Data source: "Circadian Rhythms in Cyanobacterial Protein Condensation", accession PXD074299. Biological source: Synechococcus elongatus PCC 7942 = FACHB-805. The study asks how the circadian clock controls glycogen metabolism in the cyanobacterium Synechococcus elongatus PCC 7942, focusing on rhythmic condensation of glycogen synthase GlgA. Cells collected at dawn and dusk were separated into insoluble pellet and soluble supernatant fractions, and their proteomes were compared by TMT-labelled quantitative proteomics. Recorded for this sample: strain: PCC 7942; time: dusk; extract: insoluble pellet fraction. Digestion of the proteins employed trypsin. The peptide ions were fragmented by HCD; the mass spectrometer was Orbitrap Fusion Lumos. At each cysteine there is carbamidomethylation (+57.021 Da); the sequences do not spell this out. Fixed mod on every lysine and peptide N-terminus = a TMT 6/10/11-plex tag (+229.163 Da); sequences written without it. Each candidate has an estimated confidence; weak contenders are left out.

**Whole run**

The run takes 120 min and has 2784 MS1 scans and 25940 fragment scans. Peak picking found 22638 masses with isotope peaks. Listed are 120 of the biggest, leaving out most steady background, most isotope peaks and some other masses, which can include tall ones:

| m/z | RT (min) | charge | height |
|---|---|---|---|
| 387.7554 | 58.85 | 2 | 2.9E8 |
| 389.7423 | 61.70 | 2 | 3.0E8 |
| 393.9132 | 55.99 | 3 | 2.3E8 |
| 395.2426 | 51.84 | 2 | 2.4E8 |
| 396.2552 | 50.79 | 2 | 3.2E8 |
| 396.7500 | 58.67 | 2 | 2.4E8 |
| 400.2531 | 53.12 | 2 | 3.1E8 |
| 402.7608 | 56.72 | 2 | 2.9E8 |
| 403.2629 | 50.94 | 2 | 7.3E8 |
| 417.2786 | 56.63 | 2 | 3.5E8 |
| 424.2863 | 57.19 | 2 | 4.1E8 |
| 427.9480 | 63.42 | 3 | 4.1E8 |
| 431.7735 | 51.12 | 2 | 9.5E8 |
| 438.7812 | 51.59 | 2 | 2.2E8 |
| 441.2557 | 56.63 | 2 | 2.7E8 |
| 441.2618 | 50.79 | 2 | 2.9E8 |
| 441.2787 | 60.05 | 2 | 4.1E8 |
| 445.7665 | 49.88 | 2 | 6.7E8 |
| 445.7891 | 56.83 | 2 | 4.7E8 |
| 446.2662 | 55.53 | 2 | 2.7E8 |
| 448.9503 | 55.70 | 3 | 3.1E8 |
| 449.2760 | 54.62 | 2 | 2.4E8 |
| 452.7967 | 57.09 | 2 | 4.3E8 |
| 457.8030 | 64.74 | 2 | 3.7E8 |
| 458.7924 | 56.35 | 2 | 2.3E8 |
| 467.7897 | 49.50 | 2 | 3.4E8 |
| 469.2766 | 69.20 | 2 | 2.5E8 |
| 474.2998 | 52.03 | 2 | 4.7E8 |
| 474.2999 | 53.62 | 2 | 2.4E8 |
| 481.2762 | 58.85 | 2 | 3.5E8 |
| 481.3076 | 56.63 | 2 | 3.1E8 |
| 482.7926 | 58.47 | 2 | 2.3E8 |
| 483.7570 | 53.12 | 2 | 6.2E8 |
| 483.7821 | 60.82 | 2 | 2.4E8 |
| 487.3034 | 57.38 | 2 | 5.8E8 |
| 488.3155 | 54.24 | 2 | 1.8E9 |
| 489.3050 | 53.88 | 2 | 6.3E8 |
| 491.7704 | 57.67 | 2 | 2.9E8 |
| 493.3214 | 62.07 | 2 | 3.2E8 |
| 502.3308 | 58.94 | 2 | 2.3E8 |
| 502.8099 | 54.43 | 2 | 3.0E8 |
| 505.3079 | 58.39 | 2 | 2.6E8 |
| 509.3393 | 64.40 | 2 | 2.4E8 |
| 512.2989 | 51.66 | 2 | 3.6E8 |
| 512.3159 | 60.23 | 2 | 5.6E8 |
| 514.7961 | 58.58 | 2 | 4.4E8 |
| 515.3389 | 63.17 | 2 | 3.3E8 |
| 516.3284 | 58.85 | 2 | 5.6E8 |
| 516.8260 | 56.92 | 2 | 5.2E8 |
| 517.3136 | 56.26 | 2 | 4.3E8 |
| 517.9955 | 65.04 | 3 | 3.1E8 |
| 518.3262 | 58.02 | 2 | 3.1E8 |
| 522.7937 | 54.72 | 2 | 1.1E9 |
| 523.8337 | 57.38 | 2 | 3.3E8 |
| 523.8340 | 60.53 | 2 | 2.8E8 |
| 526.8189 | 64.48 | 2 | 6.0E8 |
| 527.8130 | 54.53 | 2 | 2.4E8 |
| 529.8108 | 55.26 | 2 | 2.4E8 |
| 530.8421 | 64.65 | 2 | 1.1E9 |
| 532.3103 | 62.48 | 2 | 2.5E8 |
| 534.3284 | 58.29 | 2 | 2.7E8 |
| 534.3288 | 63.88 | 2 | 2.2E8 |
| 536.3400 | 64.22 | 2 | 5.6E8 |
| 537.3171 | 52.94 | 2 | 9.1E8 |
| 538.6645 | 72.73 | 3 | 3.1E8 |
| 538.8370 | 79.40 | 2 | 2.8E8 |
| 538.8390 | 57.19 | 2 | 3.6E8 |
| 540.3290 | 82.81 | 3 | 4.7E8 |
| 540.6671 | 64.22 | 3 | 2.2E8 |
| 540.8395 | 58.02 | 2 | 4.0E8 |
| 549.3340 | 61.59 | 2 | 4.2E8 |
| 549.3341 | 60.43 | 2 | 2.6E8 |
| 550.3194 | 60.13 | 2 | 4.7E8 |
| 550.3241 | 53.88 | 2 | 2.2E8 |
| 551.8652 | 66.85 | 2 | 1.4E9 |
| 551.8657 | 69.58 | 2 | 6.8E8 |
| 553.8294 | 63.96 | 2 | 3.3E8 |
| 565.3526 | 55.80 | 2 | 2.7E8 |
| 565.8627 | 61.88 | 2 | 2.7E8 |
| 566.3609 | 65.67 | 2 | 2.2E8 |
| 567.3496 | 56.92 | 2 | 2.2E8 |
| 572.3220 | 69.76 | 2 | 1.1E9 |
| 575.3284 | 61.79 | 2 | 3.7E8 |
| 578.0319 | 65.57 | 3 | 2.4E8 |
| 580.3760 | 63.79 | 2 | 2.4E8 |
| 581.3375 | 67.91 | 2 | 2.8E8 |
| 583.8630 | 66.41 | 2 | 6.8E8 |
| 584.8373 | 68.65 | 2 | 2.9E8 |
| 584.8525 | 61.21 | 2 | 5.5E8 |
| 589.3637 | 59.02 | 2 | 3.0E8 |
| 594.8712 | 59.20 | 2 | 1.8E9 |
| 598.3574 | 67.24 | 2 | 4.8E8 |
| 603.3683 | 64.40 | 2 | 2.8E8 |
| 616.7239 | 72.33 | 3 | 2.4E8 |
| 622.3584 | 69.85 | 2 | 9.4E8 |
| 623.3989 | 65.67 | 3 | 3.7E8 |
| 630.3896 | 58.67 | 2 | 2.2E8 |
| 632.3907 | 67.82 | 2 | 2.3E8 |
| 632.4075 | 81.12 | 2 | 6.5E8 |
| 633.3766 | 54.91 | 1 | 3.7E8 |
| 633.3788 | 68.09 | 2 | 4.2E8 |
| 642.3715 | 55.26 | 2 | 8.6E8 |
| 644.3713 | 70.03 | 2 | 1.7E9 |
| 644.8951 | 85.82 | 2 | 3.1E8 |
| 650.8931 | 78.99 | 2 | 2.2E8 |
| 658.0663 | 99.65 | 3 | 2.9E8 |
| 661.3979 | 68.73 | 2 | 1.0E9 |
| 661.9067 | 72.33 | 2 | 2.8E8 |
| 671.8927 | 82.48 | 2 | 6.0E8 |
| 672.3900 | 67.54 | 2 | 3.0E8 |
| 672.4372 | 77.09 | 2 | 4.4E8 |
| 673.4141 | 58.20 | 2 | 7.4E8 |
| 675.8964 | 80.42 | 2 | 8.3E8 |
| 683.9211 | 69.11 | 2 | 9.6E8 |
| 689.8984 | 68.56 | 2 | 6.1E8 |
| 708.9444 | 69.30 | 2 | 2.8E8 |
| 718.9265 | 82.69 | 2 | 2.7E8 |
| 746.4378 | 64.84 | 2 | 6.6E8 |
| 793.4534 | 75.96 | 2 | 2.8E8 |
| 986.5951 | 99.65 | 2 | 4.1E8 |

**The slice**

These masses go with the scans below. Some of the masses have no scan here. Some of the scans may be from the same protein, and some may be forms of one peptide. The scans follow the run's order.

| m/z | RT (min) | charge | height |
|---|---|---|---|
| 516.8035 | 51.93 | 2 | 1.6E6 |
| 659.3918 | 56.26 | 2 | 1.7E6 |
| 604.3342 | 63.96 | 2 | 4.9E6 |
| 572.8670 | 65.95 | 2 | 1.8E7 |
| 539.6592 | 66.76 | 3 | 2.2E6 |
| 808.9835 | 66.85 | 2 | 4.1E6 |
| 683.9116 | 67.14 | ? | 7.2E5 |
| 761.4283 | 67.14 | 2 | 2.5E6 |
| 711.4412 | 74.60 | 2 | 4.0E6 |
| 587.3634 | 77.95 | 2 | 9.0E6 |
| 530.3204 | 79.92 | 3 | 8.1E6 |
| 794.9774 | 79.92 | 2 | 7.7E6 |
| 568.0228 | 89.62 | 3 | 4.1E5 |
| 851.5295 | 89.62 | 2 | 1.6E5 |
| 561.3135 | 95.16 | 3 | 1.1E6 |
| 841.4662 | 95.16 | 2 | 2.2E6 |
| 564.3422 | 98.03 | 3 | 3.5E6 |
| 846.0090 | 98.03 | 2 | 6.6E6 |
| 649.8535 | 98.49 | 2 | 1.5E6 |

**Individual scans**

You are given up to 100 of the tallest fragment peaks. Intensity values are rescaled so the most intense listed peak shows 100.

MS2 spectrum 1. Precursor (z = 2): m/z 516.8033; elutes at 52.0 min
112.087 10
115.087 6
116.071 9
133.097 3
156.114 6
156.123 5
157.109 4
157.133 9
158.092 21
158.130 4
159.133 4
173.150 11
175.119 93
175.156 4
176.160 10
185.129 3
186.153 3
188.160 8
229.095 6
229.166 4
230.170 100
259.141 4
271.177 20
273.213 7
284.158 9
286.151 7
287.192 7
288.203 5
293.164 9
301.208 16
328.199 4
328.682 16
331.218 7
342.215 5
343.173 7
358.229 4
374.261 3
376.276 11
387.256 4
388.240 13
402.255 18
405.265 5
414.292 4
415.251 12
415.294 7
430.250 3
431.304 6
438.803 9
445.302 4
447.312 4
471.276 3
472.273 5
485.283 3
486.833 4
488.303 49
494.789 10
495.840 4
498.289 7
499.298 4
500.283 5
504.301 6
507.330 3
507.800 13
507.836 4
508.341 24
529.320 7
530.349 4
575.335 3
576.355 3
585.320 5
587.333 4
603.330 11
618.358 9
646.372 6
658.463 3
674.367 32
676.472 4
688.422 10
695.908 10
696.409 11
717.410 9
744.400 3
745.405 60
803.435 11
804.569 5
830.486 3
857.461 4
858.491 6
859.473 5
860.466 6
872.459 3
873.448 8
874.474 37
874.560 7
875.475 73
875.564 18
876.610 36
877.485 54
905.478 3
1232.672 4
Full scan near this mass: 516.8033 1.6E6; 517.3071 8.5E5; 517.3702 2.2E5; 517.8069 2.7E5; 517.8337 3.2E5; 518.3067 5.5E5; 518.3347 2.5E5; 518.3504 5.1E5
Likeliest peptide: GQTSAAIR
Confidence: fairly high
What each peak is: 112.09 [Imm-R-NH3] | 157.11 [y1-H2O] | 158.09 [y1-NH3] | 175.12 [y1] | 230.17 [tag ion] | 271.18 [y2-NH3] | 287.19 [b1] | 288.20 [y2] | 342.22 [y3-NH3] | 387.26 [a2] | 415.25 [b2] | 488.30 [a3] | 498.29 [b3-H2O] | 499.30 [y5-H2O] | 500.28 [y5-NH3] | 507.80 [precursor-H2O++] | 575.34 [a4] | 585.32 [b4-H2O] | 603.33 [b4] | 618.36 [y6] | 646.37 [a5] | 674.37 [b5] | 717.41 [a6] | 745.41 [b6] | 830.49 [a7] | 858.49 [b7]

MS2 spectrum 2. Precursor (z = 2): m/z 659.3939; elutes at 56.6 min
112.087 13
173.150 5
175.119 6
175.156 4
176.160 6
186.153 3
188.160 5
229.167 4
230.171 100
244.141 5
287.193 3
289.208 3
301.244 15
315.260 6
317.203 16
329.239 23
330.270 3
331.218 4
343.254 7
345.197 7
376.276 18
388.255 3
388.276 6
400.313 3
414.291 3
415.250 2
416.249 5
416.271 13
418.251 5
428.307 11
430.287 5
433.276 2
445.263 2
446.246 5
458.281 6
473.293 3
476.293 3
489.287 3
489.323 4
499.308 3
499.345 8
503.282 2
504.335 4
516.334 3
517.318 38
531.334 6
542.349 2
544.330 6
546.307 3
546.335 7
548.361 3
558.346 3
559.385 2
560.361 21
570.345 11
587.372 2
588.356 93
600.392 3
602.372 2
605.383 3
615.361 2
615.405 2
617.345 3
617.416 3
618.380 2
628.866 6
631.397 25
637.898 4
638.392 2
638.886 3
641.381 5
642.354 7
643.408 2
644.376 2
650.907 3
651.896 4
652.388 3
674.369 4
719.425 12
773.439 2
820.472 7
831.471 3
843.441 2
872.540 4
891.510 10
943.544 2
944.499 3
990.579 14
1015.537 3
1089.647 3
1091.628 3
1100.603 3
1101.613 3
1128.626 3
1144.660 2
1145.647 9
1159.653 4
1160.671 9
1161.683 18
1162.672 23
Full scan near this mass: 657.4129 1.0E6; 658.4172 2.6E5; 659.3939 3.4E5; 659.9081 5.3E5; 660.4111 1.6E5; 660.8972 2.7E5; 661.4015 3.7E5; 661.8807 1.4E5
Likeliest peptide: SEPSAAAVK
Confidence: fairly high
What each peak is: 230.17 [tag ion] | 289.21 [a1] | 317.20 [b1] | 376.28 [y1] | 418.25 [a2] | 446.25 [b2] | 600.39 [y4-NH3] | 617.42 [y4] | 843.44 [b7] | 872.54 [y7]
Likely co-fragmented peptide: VVATGGTQK (2+, m/z 659.91): 428.31 [b2] | 499.35 [b3] | 504.34 [y2] | 605.38 [y3] | 719.43 [y5] | 820.47 [y6] | 891.51 [y7] | 943.54 [b8] | 990.58 [y8]

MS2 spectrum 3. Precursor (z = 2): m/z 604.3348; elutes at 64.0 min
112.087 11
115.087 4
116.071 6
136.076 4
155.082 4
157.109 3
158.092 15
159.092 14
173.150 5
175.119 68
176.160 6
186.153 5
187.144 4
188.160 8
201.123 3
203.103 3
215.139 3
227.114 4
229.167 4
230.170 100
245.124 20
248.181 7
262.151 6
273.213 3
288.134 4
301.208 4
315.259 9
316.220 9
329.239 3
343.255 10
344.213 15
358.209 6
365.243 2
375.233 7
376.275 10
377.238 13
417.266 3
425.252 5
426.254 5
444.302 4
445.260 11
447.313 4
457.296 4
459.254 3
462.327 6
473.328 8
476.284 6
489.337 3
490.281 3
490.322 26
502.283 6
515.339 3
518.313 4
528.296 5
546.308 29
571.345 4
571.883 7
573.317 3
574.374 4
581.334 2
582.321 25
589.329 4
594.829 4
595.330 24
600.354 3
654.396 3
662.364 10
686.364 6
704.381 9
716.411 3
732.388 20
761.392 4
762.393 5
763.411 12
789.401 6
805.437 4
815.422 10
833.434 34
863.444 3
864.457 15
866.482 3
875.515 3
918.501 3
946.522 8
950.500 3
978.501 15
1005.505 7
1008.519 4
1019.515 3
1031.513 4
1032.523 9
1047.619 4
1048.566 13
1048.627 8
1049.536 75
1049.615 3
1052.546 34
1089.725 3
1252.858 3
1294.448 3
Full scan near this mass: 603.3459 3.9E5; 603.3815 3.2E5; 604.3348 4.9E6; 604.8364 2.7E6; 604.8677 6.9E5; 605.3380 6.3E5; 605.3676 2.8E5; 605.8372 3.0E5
Likeliest peptide: NTTWTLSR
Confidence: high
What each peak is: 112.09 [Imm-R-NH3] | 157.11 [y1-H2O] | 158.09 [y1-NH3] | 159.09 [Imm-W] | 175.12 [y1] | 230.17 [tag ion] | 245.12 [y2-NH3] | 262.15 [y2] | 316.22 [a1] | 344.21 [b1] | 358.21 [y3-NH3] | 375.23 [y3] | 417.27 [a2] | 445.26 [b2] | 459.25 [y4-NH3] | 476.28 [y4] | 518.31 [a3] | 528.30 [b3-H2O] | 546.31 [b3] | 595.33 [precursor-H2O++] | 662.36 [y5] | 732.39 [b4] | 763.41 [y6] | 805.44 [a5] | 815.42 [b5-H2O] | 833.43 [b5] | 864.46 [y7] | 946.52 [b6]

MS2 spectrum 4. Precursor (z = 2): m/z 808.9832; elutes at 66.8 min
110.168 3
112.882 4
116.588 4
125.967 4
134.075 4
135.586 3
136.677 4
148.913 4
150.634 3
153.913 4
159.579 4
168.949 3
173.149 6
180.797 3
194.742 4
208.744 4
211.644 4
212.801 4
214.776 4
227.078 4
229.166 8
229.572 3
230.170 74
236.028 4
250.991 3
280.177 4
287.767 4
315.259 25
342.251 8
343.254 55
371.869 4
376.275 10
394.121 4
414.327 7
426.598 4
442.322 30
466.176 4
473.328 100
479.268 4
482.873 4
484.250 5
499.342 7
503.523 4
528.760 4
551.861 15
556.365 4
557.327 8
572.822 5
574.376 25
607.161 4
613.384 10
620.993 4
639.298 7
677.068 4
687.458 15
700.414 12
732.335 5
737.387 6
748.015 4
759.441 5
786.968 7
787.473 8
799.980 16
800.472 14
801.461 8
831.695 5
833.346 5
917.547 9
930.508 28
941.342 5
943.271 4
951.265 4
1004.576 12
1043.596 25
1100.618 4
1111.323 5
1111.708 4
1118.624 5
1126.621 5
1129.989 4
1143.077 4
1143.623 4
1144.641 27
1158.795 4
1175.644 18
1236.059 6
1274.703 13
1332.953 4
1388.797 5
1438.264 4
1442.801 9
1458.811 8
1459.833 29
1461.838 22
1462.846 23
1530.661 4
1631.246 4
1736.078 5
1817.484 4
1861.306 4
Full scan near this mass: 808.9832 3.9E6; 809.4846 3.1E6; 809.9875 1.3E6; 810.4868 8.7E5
Likeliest peptide: LVGNSTELTPK
Confidence: high
What each peak is: 230.17 [tag ion] | 315.26 [a1] | 343.25 [b1] | 376.28 [y1] | 414.33 [a2] | 442.32 [b2] | 473.33 [y2] | 499.34 [b3] | 556.37 [y3-H2O] | 574.38 [y3] | 613.38 [b4] | 687.46 [y4] | 700.41 [b5] | 799.98 [precursor-H2O++] | 800.47 [precursor-NH3++] | 801.46 [b6] | 917.55 [y6] | 930.51 [b7] | 1004.58 [y7] | 1043.60 [b8] | 1100.62 [y8-H2O] | 1118.62 [y8] | 1126.62 [b9-H2O] | 1144.64 [b9] | 1175.64 [y9] | 1274.70 [y10]

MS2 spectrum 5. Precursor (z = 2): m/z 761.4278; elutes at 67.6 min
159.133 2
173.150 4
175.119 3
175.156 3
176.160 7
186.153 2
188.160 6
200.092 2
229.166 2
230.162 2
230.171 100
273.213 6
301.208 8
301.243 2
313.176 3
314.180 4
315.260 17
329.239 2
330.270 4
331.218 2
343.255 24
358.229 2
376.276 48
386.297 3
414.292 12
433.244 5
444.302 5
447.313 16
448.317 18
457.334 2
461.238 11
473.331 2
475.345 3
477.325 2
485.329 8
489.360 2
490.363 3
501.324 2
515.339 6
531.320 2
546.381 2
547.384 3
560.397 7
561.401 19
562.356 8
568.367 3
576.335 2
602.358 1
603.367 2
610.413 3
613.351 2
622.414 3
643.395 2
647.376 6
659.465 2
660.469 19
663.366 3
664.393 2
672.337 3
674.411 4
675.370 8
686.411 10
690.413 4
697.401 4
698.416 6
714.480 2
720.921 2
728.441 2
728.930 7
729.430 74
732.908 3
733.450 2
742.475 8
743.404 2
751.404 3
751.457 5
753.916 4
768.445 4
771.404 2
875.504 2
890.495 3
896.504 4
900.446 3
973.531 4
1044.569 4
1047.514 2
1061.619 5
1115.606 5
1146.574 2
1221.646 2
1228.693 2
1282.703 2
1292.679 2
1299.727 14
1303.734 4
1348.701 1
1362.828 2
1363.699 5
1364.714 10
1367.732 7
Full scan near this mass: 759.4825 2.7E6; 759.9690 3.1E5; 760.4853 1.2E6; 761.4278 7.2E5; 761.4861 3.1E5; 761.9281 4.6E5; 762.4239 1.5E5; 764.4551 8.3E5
Likeliest peptide: LAAM(+15.99)EAQWK
Confidence: fairly high
What each peak is: 230.17 [tag ion] | 315.26 [a1] | 343.26 [b1] | 376.28 [y1] | 386.30 [a2] | 414.29 [b2] | 457.33 [a3] | 485.33 [b3] | 562.36 [y2] | 568.37 [b4-CH4SO] | 690.41 [y3] | 697.40 [b5-CH4SO] | 729.43 [precursor-CH4SO++] | 768.45 [b6-CH4SO] | 890.50 [y5] | 896.50 [b7-CH4SO] | 973.53 [y6-CH4SO] | 1044.57 [y7-CH4SO] | 1115.61 [y8-CH4SO] | 1146.57 [b8]

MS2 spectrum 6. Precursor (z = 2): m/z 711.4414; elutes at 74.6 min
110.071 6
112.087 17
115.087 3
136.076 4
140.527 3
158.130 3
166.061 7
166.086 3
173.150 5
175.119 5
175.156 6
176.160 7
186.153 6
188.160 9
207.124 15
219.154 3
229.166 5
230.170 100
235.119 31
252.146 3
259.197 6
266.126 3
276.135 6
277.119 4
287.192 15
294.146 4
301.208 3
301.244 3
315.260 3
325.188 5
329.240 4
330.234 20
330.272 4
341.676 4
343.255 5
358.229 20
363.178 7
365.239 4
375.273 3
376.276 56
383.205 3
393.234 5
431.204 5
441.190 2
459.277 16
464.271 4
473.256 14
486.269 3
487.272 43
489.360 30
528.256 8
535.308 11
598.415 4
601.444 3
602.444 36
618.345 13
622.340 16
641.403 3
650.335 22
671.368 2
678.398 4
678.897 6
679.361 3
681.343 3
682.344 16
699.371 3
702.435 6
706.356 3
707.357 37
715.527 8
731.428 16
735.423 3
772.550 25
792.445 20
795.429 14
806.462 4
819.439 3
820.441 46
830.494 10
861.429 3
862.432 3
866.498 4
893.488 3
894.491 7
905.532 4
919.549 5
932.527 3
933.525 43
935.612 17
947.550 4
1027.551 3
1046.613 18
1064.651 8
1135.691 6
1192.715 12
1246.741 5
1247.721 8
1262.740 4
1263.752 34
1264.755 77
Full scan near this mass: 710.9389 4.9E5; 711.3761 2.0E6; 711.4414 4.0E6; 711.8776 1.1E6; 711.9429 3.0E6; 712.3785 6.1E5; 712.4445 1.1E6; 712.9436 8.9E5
Likeliest peptide: GAEYGILIK
Confidence: high
What each peak is: 136.08 [Imm-Y] | 230.17 [tag ion] | 259.20 [a1] | 287.19 [b1] | 330.23 [a2] | 358.23 [b2] | 376.28 [y1] | 459.28 [a3] | 487.27 [b3] | 489.36 [y2] | 602.44 [y3] | 622.34 [a4] | 650.34 [b4] | 679.36 [a5] | 702.44 [precursor-H2O++] | 707.36 [b5] | 715.53 [y4] | 772.55 [y5] | 792.45 [a6] | 820.44 [b6] | 905.53 [a7] | 933.53 [b7] | 935.61 [y6] | 1046.61 [b8] | 1064.65 [y7] | 1135.69 [y8]

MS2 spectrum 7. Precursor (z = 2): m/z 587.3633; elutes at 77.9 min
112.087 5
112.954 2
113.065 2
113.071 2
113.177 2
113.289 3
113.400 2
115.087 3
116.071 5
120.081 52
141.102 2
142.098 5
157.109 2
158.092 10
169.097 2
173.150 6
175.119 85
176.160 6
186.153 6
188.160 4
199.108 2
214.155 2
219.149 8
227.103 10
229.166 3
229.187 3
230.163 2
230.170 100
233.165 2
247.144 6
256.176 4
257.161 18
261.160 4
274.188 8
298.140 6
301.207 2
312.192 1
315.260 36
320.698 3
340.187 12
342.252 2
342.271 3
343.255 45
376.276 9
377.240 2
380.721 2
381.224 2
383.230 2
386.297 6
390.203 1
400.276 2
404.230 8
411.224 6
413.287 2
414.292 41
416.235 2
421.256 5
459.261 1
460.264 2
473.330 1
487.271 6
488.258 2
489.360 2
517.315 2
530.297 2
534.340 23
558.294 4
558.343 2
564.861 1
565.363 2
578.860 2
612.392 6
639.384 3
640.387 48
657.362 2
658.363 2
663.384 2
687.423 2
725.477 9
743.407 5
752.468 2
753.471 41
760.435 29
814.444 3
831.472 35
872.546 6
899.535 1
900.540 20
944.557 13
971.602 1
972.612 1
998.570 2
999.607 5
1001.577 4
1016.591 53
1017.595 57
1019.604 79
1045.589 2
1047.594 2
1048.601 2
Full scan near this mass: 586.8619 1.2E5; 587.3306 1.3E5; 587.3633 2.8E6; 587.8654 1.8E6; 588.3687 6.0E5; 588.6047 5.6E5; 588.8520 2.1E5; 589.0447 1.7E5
Likeliest peptide: IAPELFVR
Confidence: high
What each peak is: 112.09 [Imm-R-NH3] | 120.08 [Imm-F] | 141.10 [internal AP-CO] | 157.11 [y1-H2O] | 158.09 [y1-NH3] | 169.10 [internal AP] | 175.12 [y1] | 199.11 [internal PE-CO] | 219.15 [internal FV-CO] | 227.10 [internal PE] | 230.17 [tag ion] | 233.17 [internal LF-CO] | 247.14 [internal FV] | 256.18 [y2-H2O] | 257.16 [y2-NH3] | 261.16 [internal LF] | 274.19 [y2] | 298.14 [internal APE] | 315.26 [a1] | 340.19 [internal PEL] | 343.26 [b1] | 380.72 [y6++] | 386.30 [a2] | 390.20 [internal ELF] | 404.23 [y3-NH3] | 411.22 [internal APEL] | 414.29 [b2] | 416.24 [y7++] | 421.26 [y3] | 517.32 [y4-NH3] | 534.34 [y4] | 612.39 [a4] | 640.39 [b4] | 663.38 [y5] | 725.48 [a5] | 743.41 [y6-NH3] | 753.47 [b5] | 760.44 [y6] | 814.44 [y7-NH3] | 831.47 [y7] | 872.55 [a6] | 900.54 [b6] | 971.60 [a7] | 972.61 [a7 M+1] | 999.61 [b7]

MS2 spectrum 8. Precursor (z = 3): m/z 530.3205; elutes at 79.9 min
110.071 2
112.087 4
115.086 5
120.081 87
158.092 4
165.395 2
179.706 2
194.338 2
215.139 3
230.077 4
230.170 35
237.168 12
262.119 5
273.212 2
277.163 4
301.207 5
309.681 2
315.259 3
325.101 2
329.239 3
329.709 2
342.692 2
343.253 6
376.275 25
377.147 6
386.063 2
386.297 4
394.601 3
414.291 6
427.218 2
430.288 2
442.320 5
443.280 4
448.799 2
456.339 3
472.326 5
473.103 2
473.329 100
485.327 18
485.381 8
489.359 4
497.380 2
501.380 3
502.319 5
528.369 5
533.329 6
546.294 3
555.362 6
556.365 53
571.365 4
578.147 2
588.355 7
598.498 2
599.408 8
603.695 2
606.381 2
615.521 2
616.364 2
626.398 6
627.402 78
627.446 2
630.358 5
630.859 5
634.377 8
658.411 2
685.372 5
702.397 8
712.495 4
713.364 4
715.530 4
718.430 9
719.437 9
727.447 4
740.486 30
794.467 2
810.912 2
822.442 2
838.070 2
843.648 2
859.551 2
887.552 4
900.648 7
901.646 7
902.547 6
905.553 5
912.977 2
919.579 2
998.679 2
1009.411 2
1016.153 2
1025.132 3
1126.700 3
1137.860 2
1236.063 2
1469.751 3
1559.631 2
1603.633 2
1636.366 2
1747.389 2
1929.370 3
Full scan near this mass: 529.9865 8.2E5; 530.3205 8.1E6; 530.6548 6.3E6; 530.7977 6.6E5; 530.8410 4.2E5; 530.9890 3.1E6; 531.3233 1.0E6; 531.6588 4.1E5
Likeliest peptide: AIAAALFNDPK
Confidence: high
What each peak is: 120.08 [Imm-F] | 230.08 [internal ND] | 230.17 [tag ion] | 237.17 [y2++] | 262.12 [internal FN] | 273.21 [a1] | 301.21 [b1] | 376.28 [y1] | 377.15 [internal FND] | 386.30 [a2] | 414.29 [b2] | 473.33 [y2] | 485.33 [b3] | 528.37 [a4] | 556.37 [b4] | 588.36 [y3] | 599.41 [a5] | 627.40 [b5] | 685.37 [y4-NH3] | 702.40 [y4] | 712.50 [a6] | 740.49 [b6] | 859.55 [a7] | 887.55 [b7]

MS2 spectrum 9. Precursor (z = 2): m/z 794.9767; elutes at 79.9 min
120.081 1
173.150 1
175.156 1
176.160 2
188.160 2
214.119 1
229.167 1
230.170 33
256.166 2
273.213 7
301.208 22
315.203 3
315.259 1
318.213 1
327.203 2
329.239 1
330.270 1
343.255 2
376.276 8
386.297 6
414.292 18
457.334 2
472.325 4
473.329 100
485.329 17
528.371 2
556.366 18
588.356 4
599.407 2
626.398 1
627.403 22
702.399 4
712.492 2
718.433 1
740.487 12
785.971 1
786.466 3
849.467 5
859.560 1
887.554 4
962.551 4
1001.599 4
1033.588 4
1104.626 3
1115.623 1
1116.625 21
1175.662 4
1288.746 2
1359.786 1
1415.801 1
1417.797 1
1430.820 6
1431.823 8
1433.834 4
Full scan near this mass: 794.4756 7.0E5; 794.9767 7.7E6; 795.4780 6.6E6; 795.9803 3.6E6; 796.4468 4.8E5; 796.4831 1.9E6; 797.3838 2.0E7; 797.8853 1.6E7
The same neutral mass as scan 8, in a different charge state and at about the same time. Shared peaks include scan 8's b4, b5, b6, b7, y1, y2, y3 and y4.
Likeliest peptide: AIAAALFNDPK
Confidence: high
What each peak is: 120.08 [Imm-F] | 214.12 [internal AAA] | 230.17 [tag ion] | 256.17 [internal IAA] | 273.21 [a1] | 301.21 [b1] | 327.20 [internal IAAA] | 376.28 [y1] | 386.30 [a2] | 414.29 [b2] | 457.33 [a3] | 473.33 [y2] | 485.33 [b3] | 528.37 [a4] | 556.37 [b4] | 588.36 [y3] | 599.41 [a5] | 627.40 [b5] | 702.40 [y4] | 712.49 [a6] | 740.49 [b6] | 785.97 [precursor-H2O++] | 786.47 [precursor-NH3++] | 849.47 [y5] | 859.56 [a7] | 887.55 [b7] | 962.55 [y6] | 1001.60 [b8] | 1033.59 [y7] | 1104.63 [y8] | 1116.63 [b9] | 1175.66 [y9] | 1288.75 [y10]

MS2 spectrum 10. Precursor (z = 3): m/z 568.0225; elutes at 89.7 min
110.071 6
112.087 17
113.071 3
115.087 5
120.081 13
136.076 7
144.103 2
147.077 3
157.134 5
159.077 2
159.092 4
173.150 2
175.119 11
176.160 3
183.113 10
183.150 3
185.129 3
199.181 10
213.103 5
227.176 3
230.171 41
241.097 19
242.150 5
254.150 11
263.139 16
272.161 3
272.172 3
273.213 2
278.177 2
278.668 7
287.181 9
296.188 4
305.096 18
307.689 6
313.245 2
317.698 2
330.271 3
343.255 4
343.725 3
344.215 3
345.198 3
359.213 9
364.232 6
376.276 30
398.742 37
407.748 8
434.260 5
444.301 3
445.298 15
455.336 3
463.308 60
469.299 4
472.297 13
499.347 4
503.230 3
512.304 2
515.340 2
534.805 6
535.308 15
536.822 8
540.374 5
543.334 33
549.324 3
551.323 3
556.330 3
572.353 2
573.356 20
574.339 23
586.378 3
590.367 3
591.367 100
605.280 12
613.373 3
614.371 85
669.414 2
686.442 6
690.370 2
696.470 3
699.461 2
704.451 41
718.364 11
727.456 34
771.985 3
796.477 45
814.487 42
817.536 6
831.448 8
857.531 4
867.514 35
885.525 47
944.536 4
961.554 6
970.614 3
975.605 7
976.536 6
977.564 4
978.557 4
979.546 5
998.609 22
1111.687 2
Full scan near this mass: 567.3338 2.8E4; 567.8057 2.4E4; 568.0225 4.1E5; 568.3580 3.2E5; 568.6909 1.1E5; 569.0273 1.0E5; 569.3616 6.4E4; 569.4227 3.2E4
Likeliest peptide: EIAALSALIQSK
Confidence: high
What each peak is: 157.13 [internal IA-CO] | 159.08 [internal SA] | 185.13 [internal IA] | 199.18 [internal LI-CO] | 227.18 [internal LI] | 230.17 [tag ion] | 242.15 [internal IQ] | 254.15 [internal ALS-H2O] | 272.16 [internal ALS] | 287.18 [y3-H2O++] | 296.19 [y3++] | 343.73 [y4-H2O++] | 344.22 [y4-NH3++] | 359.21 [b1] | 376.28 [y1] | 444.30 [a2] | 445.30 [y2-H2O] | 463.31 [y2] | 472.30 [b2] | 515.34 [a3] | 543.33 [b3] | 573.36 [y3-H2O] | 574.34 [y3-NH3] | 586.38 [a4] | 591.37 [y3] | 614.37 [b4] | 686.44 [y4-H2O] | 699.46 [a5] | 704.45 [y4] | 727.46 [b5] | 796.48 [b6-H2O] | 814.49 [b6] | 817.54 [y5] | 857.53 [a7] | 867.51 [b7-H2O] | 885.53 [b7] | 970.61 [a8] | 975.61 [y7] | 998.61 [b8] | 1111.69 [b9]

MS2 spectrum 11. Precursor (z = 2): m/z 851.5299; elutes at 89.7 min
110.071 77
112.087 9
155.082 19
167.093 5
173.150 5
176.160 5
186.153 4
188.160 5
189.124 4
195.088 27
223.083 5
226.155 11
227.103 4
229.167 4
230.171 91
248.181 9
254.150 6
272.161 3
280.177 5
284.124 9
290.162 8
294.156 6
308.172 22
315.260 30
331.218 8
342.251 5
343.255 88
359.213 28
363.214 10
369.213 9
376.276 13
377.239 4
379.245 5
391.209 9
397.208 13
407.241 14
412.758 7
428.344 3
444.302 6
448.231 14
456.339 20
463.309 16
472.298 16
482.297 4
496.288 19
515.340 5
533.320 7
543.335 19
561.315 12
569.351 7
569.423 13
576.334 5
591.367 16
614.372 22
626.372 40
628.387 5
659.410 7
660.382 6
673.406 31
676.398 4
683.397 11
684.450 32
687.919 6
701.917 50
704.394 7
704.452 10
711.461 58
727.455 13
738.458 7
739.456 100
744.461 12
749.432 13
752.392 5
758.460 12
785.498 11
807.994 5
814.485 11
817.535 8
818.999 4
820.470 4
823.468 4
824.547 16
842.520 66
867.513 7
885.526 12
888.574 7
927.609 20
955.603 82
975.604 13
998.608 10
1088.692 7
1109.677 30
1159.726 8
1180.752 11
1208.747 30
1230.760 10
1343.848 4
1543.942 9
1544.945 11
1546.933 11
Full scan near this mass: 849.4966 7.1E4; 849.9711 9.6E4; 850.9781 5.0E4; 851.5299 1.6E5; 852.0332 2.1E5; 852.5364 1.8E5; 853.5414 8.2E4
The same neutral mass as scan 10, at another charge and at about the same time. Shared peaks include scan 10's b7, b8, y1, y2, y3, y4, y5 and y7.
Likeliest peptide: EIAALSALIQSK
Confidence: high
What each peak is: 230.17 [tag ion] | 254.15 [internal ALS-H2O] | 272.16 [internal ALS] | 331.22 [a1] | 359.21 [b1] | 376.28 [y1] | 444.30 [a2] | 463.31 [y2] | 472.30 [b2] | 515.34 [a3] | 543.34 [b3] | 591.37 [y3] | 614.37 [b4] | 704.45 [y4] | 727.46 [b5] | 814.49 [b6] | 817.54 [y5] | 842.52 [precursor-H2O++] | 867.51 [b7-H2O] | 885.53 [b7] | 888.57 [y6] | 975.60 [y7] | 998.61 [b8] | 1088.69 [y8] | 1159.73 [y9] | 1230.76 [y10] | 1343.85 [y11]

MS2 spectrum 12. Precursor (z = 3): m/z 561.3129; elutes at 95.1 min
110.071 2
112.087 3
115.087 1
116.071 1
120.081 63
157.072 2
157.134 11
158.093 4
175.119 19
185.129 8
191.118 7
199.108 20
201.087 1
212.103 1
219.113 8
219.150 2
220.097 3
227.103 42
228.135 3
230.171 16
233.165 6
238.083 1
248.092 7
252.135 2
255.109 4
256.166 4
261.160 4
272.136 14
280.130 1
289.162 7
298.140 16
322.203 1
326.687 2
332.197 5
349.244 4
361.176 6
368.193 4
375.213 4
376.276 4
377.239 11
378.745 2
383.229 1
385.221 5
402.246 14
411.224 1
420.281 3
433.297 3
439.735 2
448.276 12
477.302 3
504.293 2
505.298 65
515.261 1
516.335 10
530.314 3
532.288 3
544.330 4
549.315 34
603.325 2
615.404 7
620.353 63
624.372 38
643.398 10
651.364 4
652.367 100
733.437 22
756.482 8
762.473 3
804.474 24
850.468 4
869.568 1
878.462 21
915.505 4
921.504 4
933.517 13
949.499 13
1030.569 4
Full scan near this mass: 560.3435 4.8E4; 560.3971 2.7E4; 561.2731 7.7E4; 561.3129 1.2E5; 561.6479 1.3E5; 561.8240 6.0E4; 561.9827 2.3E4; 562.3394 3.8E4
Likeliest peptide: FAGFPEAIAFLNR
Confidence: high
What each peak is: 112.09 [Imm-R-NH3] | 120.08 [Imm-F] | 157.13 [internal AI-CO] | 158.09 [y1-NH3] | 175.12 [y1] | 185.13 [internal AI] | 191.12 [internal AF-CO] | 199.11 [internal PE-CO] | 201.09 [internal EA] | 219.11 [internal AF] | 227.10 [internal PE] | 228.14 [internal LN] | 230.17 [tag ion] | 233.17 [internal FL-CO] | 256.17 [internal AIA] | 261.16 [internal FL] | 272.14 [y2-NH3] | 280.13 [internal PEA-H2O] | 289.16 [y2] | 298.14 [internal PEA] | 332.20 [internal IAF] | 349.24 [a1] | 377.24 [b1] | 385.22 [y3-NH3] | 402.25 [y3] | 411.22 [internal PEAI] | 420.28 [a2] | 448.28 [b2] | 477.30 [a3] | 505.30 [b3] | 532.29 [y4-NH3] | 549.32 [y4] | 603.33 [y5-NH3] | 620.35 [y5] | 624.37 [a4] | 652.37 [b4] | 733.44 [y6] | 804.47 [y7] | 850.47 [a6] | 878.46 [b6] | 915.51 [y8-H2O] | 921.50 [a7] | 933.52 [y8] | 949.50 [b7] | 1030.57 [y9]

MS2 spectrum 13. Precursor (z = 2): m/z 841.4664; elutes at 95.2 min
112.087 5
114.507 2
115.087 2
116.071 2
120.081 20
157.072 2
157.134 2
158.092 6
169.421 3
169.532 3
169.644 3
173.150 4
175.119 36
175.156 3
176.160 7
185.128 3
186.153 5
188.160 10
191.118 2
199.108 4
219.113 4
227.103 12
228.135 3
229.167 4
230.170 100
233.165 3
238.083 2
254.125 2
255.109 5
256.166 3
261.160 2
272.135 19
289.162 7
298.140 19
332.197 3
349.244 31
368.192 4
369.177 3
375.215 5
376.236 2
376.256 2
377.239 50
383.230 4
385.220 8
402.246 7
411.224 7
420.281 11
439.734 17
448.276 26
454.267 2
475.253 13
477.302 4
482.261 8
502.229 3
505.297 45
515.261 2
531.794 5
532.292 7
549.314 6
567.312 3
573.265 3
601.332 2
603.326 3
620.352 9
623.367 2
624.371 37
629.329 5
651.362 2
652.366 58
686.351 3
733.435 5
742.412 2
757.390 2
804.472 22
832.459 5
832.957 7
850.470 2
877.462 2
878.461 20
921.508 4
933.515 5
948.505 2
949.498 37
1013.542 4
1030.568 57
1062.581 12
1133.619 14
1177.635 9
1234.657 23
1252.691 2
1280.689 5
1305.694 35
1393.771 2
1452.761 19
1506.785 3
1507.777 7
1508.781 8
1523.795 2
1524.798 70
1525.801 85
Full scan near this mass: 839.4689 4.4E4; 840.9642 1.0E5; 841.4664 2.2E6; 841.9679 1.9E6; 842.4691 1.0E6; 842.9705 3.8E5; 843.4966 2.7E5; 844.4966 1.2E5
The same neutral mass as scan 12, at another charge and at about the same time. Recurring here: scan 12's y2, y3, y4, y5, y6, y7, y8 and y9.
Likeliest peptide: FAGFPEAIAFLNR
Confidence: high
What each peak is: 112.09 [Imm-R-NH3] | 120.08 [Imm-F] | 157.13 [internal AI-CO] | 158.09 [y1-NH3] | 175.12 [y1] | 185.13 [internal AI] | 191.12 [internal AF-CO] | 199.11 [internal PE-CO] | 219.11 [internal AF] | 227.10 [internal PE] | 228.14 [internal LN] | 230.17 [tag ion] | 233.17 [internal FL-CO] | 256.17 [internal AIA] | 261.16 [internal FL] | 272.14 [y2-NH3] | 289.16 [y2] | 298.14 [internal PEA] | 332.20 [internal IAF] | 349.24 [a1] | 377.24 [b1] | 385.22 [y3-NH3] | 402.25 [y3] | 411.22 [internal PEAI] | 420.28 [a2] | 448.28 [b2] | 477.30 [a3] | 482.26 [internal PEAIA] | 505.30 [b3] | 532.29 [y4-NH3] | 549.31 [y4] | 603.33 [y5-NH3] | 620.35 [y5] | 624.37 [a4] | 629.33 [internal PEAIAF] | 652.37 [b4] | 733.44 [y6] | 804.47 [y7] | 832.46 [precursor-H2O++] | 832.96 [precursor-NH3++] | 850.47 [a6] | 878.46 [b6] | 921.51 [a7] | 933.52 [y8] | 949.50 [b7] | 1013.54 [y9-NH3] | 1030.57 [y9] | 1062.58 [b8] | 1133.62 [b9] | 1177.64 [y10] | 1234.66 [y11] | 1252.69 [a10] | 1280.69 [b10] | 1305.69 [y12] | 1393.77 [b11]

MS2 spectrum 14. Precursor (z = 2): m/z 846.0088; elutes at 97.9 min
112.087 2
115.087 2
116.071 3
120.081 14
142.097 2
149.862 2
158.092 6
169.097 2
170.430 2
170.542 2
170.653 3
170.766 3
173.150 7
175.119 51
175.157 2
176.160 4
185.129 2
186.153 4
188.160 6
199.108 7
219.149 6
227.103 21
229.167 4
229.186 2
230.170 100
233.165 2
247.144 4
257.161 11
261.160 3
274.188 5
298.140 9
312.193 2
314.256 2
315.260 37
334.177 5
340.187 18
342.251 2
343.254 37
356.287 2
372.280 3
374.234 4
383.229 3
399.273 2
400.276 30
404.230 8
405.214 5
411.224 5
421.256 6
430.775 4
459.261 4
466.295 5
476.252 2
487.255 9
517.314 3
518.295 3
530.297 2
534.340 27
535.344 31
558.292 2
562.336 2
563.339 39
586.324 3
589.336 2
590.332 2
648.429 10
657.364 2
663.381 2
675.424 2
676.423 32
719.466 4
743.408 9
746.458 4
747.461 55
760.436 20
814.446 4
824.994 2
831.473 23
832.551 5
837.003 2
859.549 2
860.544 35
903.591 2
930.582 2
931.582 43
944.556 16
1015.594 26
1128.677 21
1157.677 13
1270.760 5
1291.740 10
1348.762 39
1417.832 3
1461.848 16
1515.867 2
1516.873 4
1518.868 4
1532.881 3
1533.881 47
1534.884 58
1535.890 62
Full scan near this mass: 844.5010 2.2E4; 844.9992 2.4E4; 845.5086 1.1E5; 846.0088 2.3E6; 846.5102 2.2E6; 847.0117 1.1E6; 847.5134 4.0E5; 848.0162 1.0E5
Compared with scan 7, the neutral mass is about 517.29 Da heavier. Recurring here: that scan's b1, y1, y2, y3, y4, y5, y6 and y7. Shifted by that mass: scan 7's b2 to 931.58 (b7 here), b4 to 1157.68 (b9 here), b5 to 1270.76 (b10 here), b6 to 1417.83 (b11 here).
Likeliest peptide: LGYLAIAPELFVR
Confidence: high
What each peak is: 112.09 [Imm-R-NH3] | 120.08 [Imm-F] | 158.09 [y1-NH3] | 169.10 [internal AP] | 175.12 [y1] | 185.13 [internal LA] | 199.11 [internal PE-CO] | 219.15 [internal FV-CO] | 227.10 [internal PE] | 230.17 [tag ion] | 233.17 [internal LF-CO] | 247.14 [internal FV] | 257.16 [y2-NH3] | 261.16 [internal LF] | 274.19 [y2] | 298.14 [internal APE] | 315.26 [a1] | 334.18 [internal GYL] | 340.19 [internal PEL] | 343.25 [b1] | 372.28 [a2] | 400.28 [b2] | 404.23 [y3-NH3] | 405.21 [internal GYLA] | 411.22 [internal IAPE] | 421.26 [y3] | 487.26 [internal PELF] | 517.31 [y4-NH3] | 534.34 [y4] | 535.34 [a3] | 563.34 [b3] | 586.32 [internal PELFV] | 648.43 [a4] | 663.38 [y5] | 676.42 [b4] | 719.47 [a5] | 743.41 [y6-NH3] | 747.46 [b5] | 760.44 [y6] | 814.45 [y7-NH3] | 831.47 [y7] | 832.55 [a6] | 837.00 [precursor-H2O++] | 860.54 [b6] | 903.59 [a7] | 931.58 [b7] | 944.56 [y8] | 1015.59 [y9] | 1128.68 [y10] | 1157.68 [b9] | 1270.76 [b10] | 1291.74 [y11] | 1348.76 [y12] | 1417.83 [b11]

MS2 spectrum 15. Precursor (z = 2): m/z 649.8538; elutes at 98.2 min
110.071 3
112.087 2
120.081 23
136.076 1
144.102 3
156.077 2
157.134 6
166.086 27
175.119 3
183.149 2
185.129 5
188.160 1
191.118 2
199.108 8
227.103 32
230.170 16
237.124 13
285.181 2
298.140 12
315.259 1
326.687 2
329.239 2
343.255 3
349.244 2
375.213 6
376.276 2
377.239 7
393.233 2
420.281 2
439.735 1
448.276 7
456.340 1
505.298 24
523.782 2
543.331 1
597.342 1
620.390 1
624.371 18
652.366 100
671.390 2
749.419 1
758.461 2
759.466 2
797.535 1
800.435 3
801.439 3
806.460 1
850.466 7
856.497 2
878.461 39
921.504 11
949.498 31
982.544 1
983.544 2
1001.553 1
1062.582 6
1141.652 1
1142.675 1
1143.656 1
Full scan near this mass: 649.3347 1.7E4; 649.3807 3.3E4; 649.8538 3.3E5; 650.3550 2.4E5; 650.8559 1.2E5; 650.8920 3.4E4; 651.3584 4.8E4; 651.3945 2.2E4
Relative to scan 12, this peptide measures about 383.22 Da lighter. The peaks in common include scan 12's b1, b2, b3, b4, b6 and b7. Shifted by that mass: scan 12's y4 to 166.09 (y1 here), y5 to 237.12 (y2 here).
Likeliest peptide: FAGFPEAIAF
Confidence: high
What each peak is: 120.08 [Imm-F] | 157.13 [internal AI-CO] | 166.09 [y1] | 185.13 [internal AI] | 199.11 [internal PE-CO] | 227.10 [internal PE] | 230.17 [tag ion] | 237.12 [y2] | 298.14 [internal PEA] | 349.24 [a1] | 377.24 [b1] | 420.28 [a2] | 448.28 [b2] | 505.30 [b3] | 624.37 [a4] | 652.37 [b4] | 749.42 [b5] | 850.47 [a6] | 878.46 [b6] | 921.50 [a7] | 949.50 [b7] | 1062.58 [b8]

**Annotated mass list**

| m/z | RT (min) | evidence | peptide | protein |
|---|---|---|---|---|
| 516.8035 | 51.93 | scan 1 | GQTSAAIR | pacS |
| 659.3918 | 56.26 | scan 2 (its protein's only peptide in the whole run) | SEPSAAAVK | Synpcc7942_0312 (rests on one peptide) |
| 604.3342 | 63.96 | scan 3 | NTTWTLSR | Extracellular solute-binding protein, family 3 (Q31RP1) |
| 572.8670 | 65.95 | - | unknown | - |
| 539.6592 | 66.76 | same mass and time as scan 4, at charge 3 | LVGNSTELTPK | Carboxymethylenebutenolidase (Q31PM0) |
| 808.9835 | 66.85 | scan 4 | LVGNSTELTPK | Carboxymethylenebutenolidase (Q31PM0) |
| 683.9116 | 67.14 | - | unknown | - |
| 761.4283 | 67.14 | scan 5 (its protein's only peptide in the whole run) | LAAM(+15.99)EAQWK | Cytochrome oxidase d subunit I (Q31MC2) (rests on one peptide) |
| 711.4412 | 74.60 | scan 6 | GAEYGILIK | pacS |
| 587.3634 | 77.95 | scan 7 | IAPELFVR | Carboxymethylenebutenolidase (Q31PM0) |
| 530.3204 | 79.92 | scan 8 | AIAAALFNDPK | Extracellular solute-binding protein, family 3 (Q31RP1) |
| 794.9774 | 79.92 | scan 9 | AIAAALFNDPK | Extracellular solute-binding protein, family 3 (Q31RP1) |
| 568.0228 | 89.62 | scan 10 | EIAALSALIQSK | Diguanylate cyclase (GGDEF domain) (Q31NP1) |
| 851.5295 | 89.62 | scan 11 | EIAALSALIQSK | Diguanylate cyclase (GGDEF domain) (Q31NP1) |
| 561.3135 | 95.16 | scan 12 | FAGFPEAIAFLNR | 4a-hydroxytetrahydrobiopterin dehydratase (Q31MQ3) |
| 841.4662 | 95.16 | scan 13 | FAGFPEAIAFLNR | 4a-hydroxytetrahydrobiopterin dehydratase (Q31MQ3) |
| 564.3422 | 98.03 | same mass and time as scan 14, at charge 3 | LGYLAIAPELFVR | Carboxymethylenebutenolidase (Q31PM0) |
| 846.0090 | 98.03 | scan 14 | LGYLAIAPELFVR | Carboxymethylenebutenolidase (Q31PM0) |
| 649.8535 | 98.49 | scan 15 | FAGFPEAIAF | 4a-hydroxytetrahydrobiopterin dehydratase (Q31MQ3) |

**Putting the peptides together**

- Scans 1 and 6: 2 peptides of Probable copper-transporting ATPase PacS (pacS, P37279). These scans cover residues 221-228 and 409-417 of its 747 residues.
- Scans 3, 8 and 9: 2 peptides of Extracellular solute-binding protein, family 3 (Synpcc7942_0246, Q31RP1). These scans cover residues 84-94 and 121-128 of its 359 residues.
- Scans 4, 7 and 14: 3 peptides of Carboxymethylenebutenolidase (Synpcc7942_0969, Q31PM0). These scans cover residues 91-103 and 181-191 of its 275 residues.
- Scans 12, 13 and 15: 2 peptides of 4a-hydroxytetrahydrobiopterin dehydratase (Synpcc7942_1636, Q31MQ3). These scans cover residues 76-88 of its 135 residues.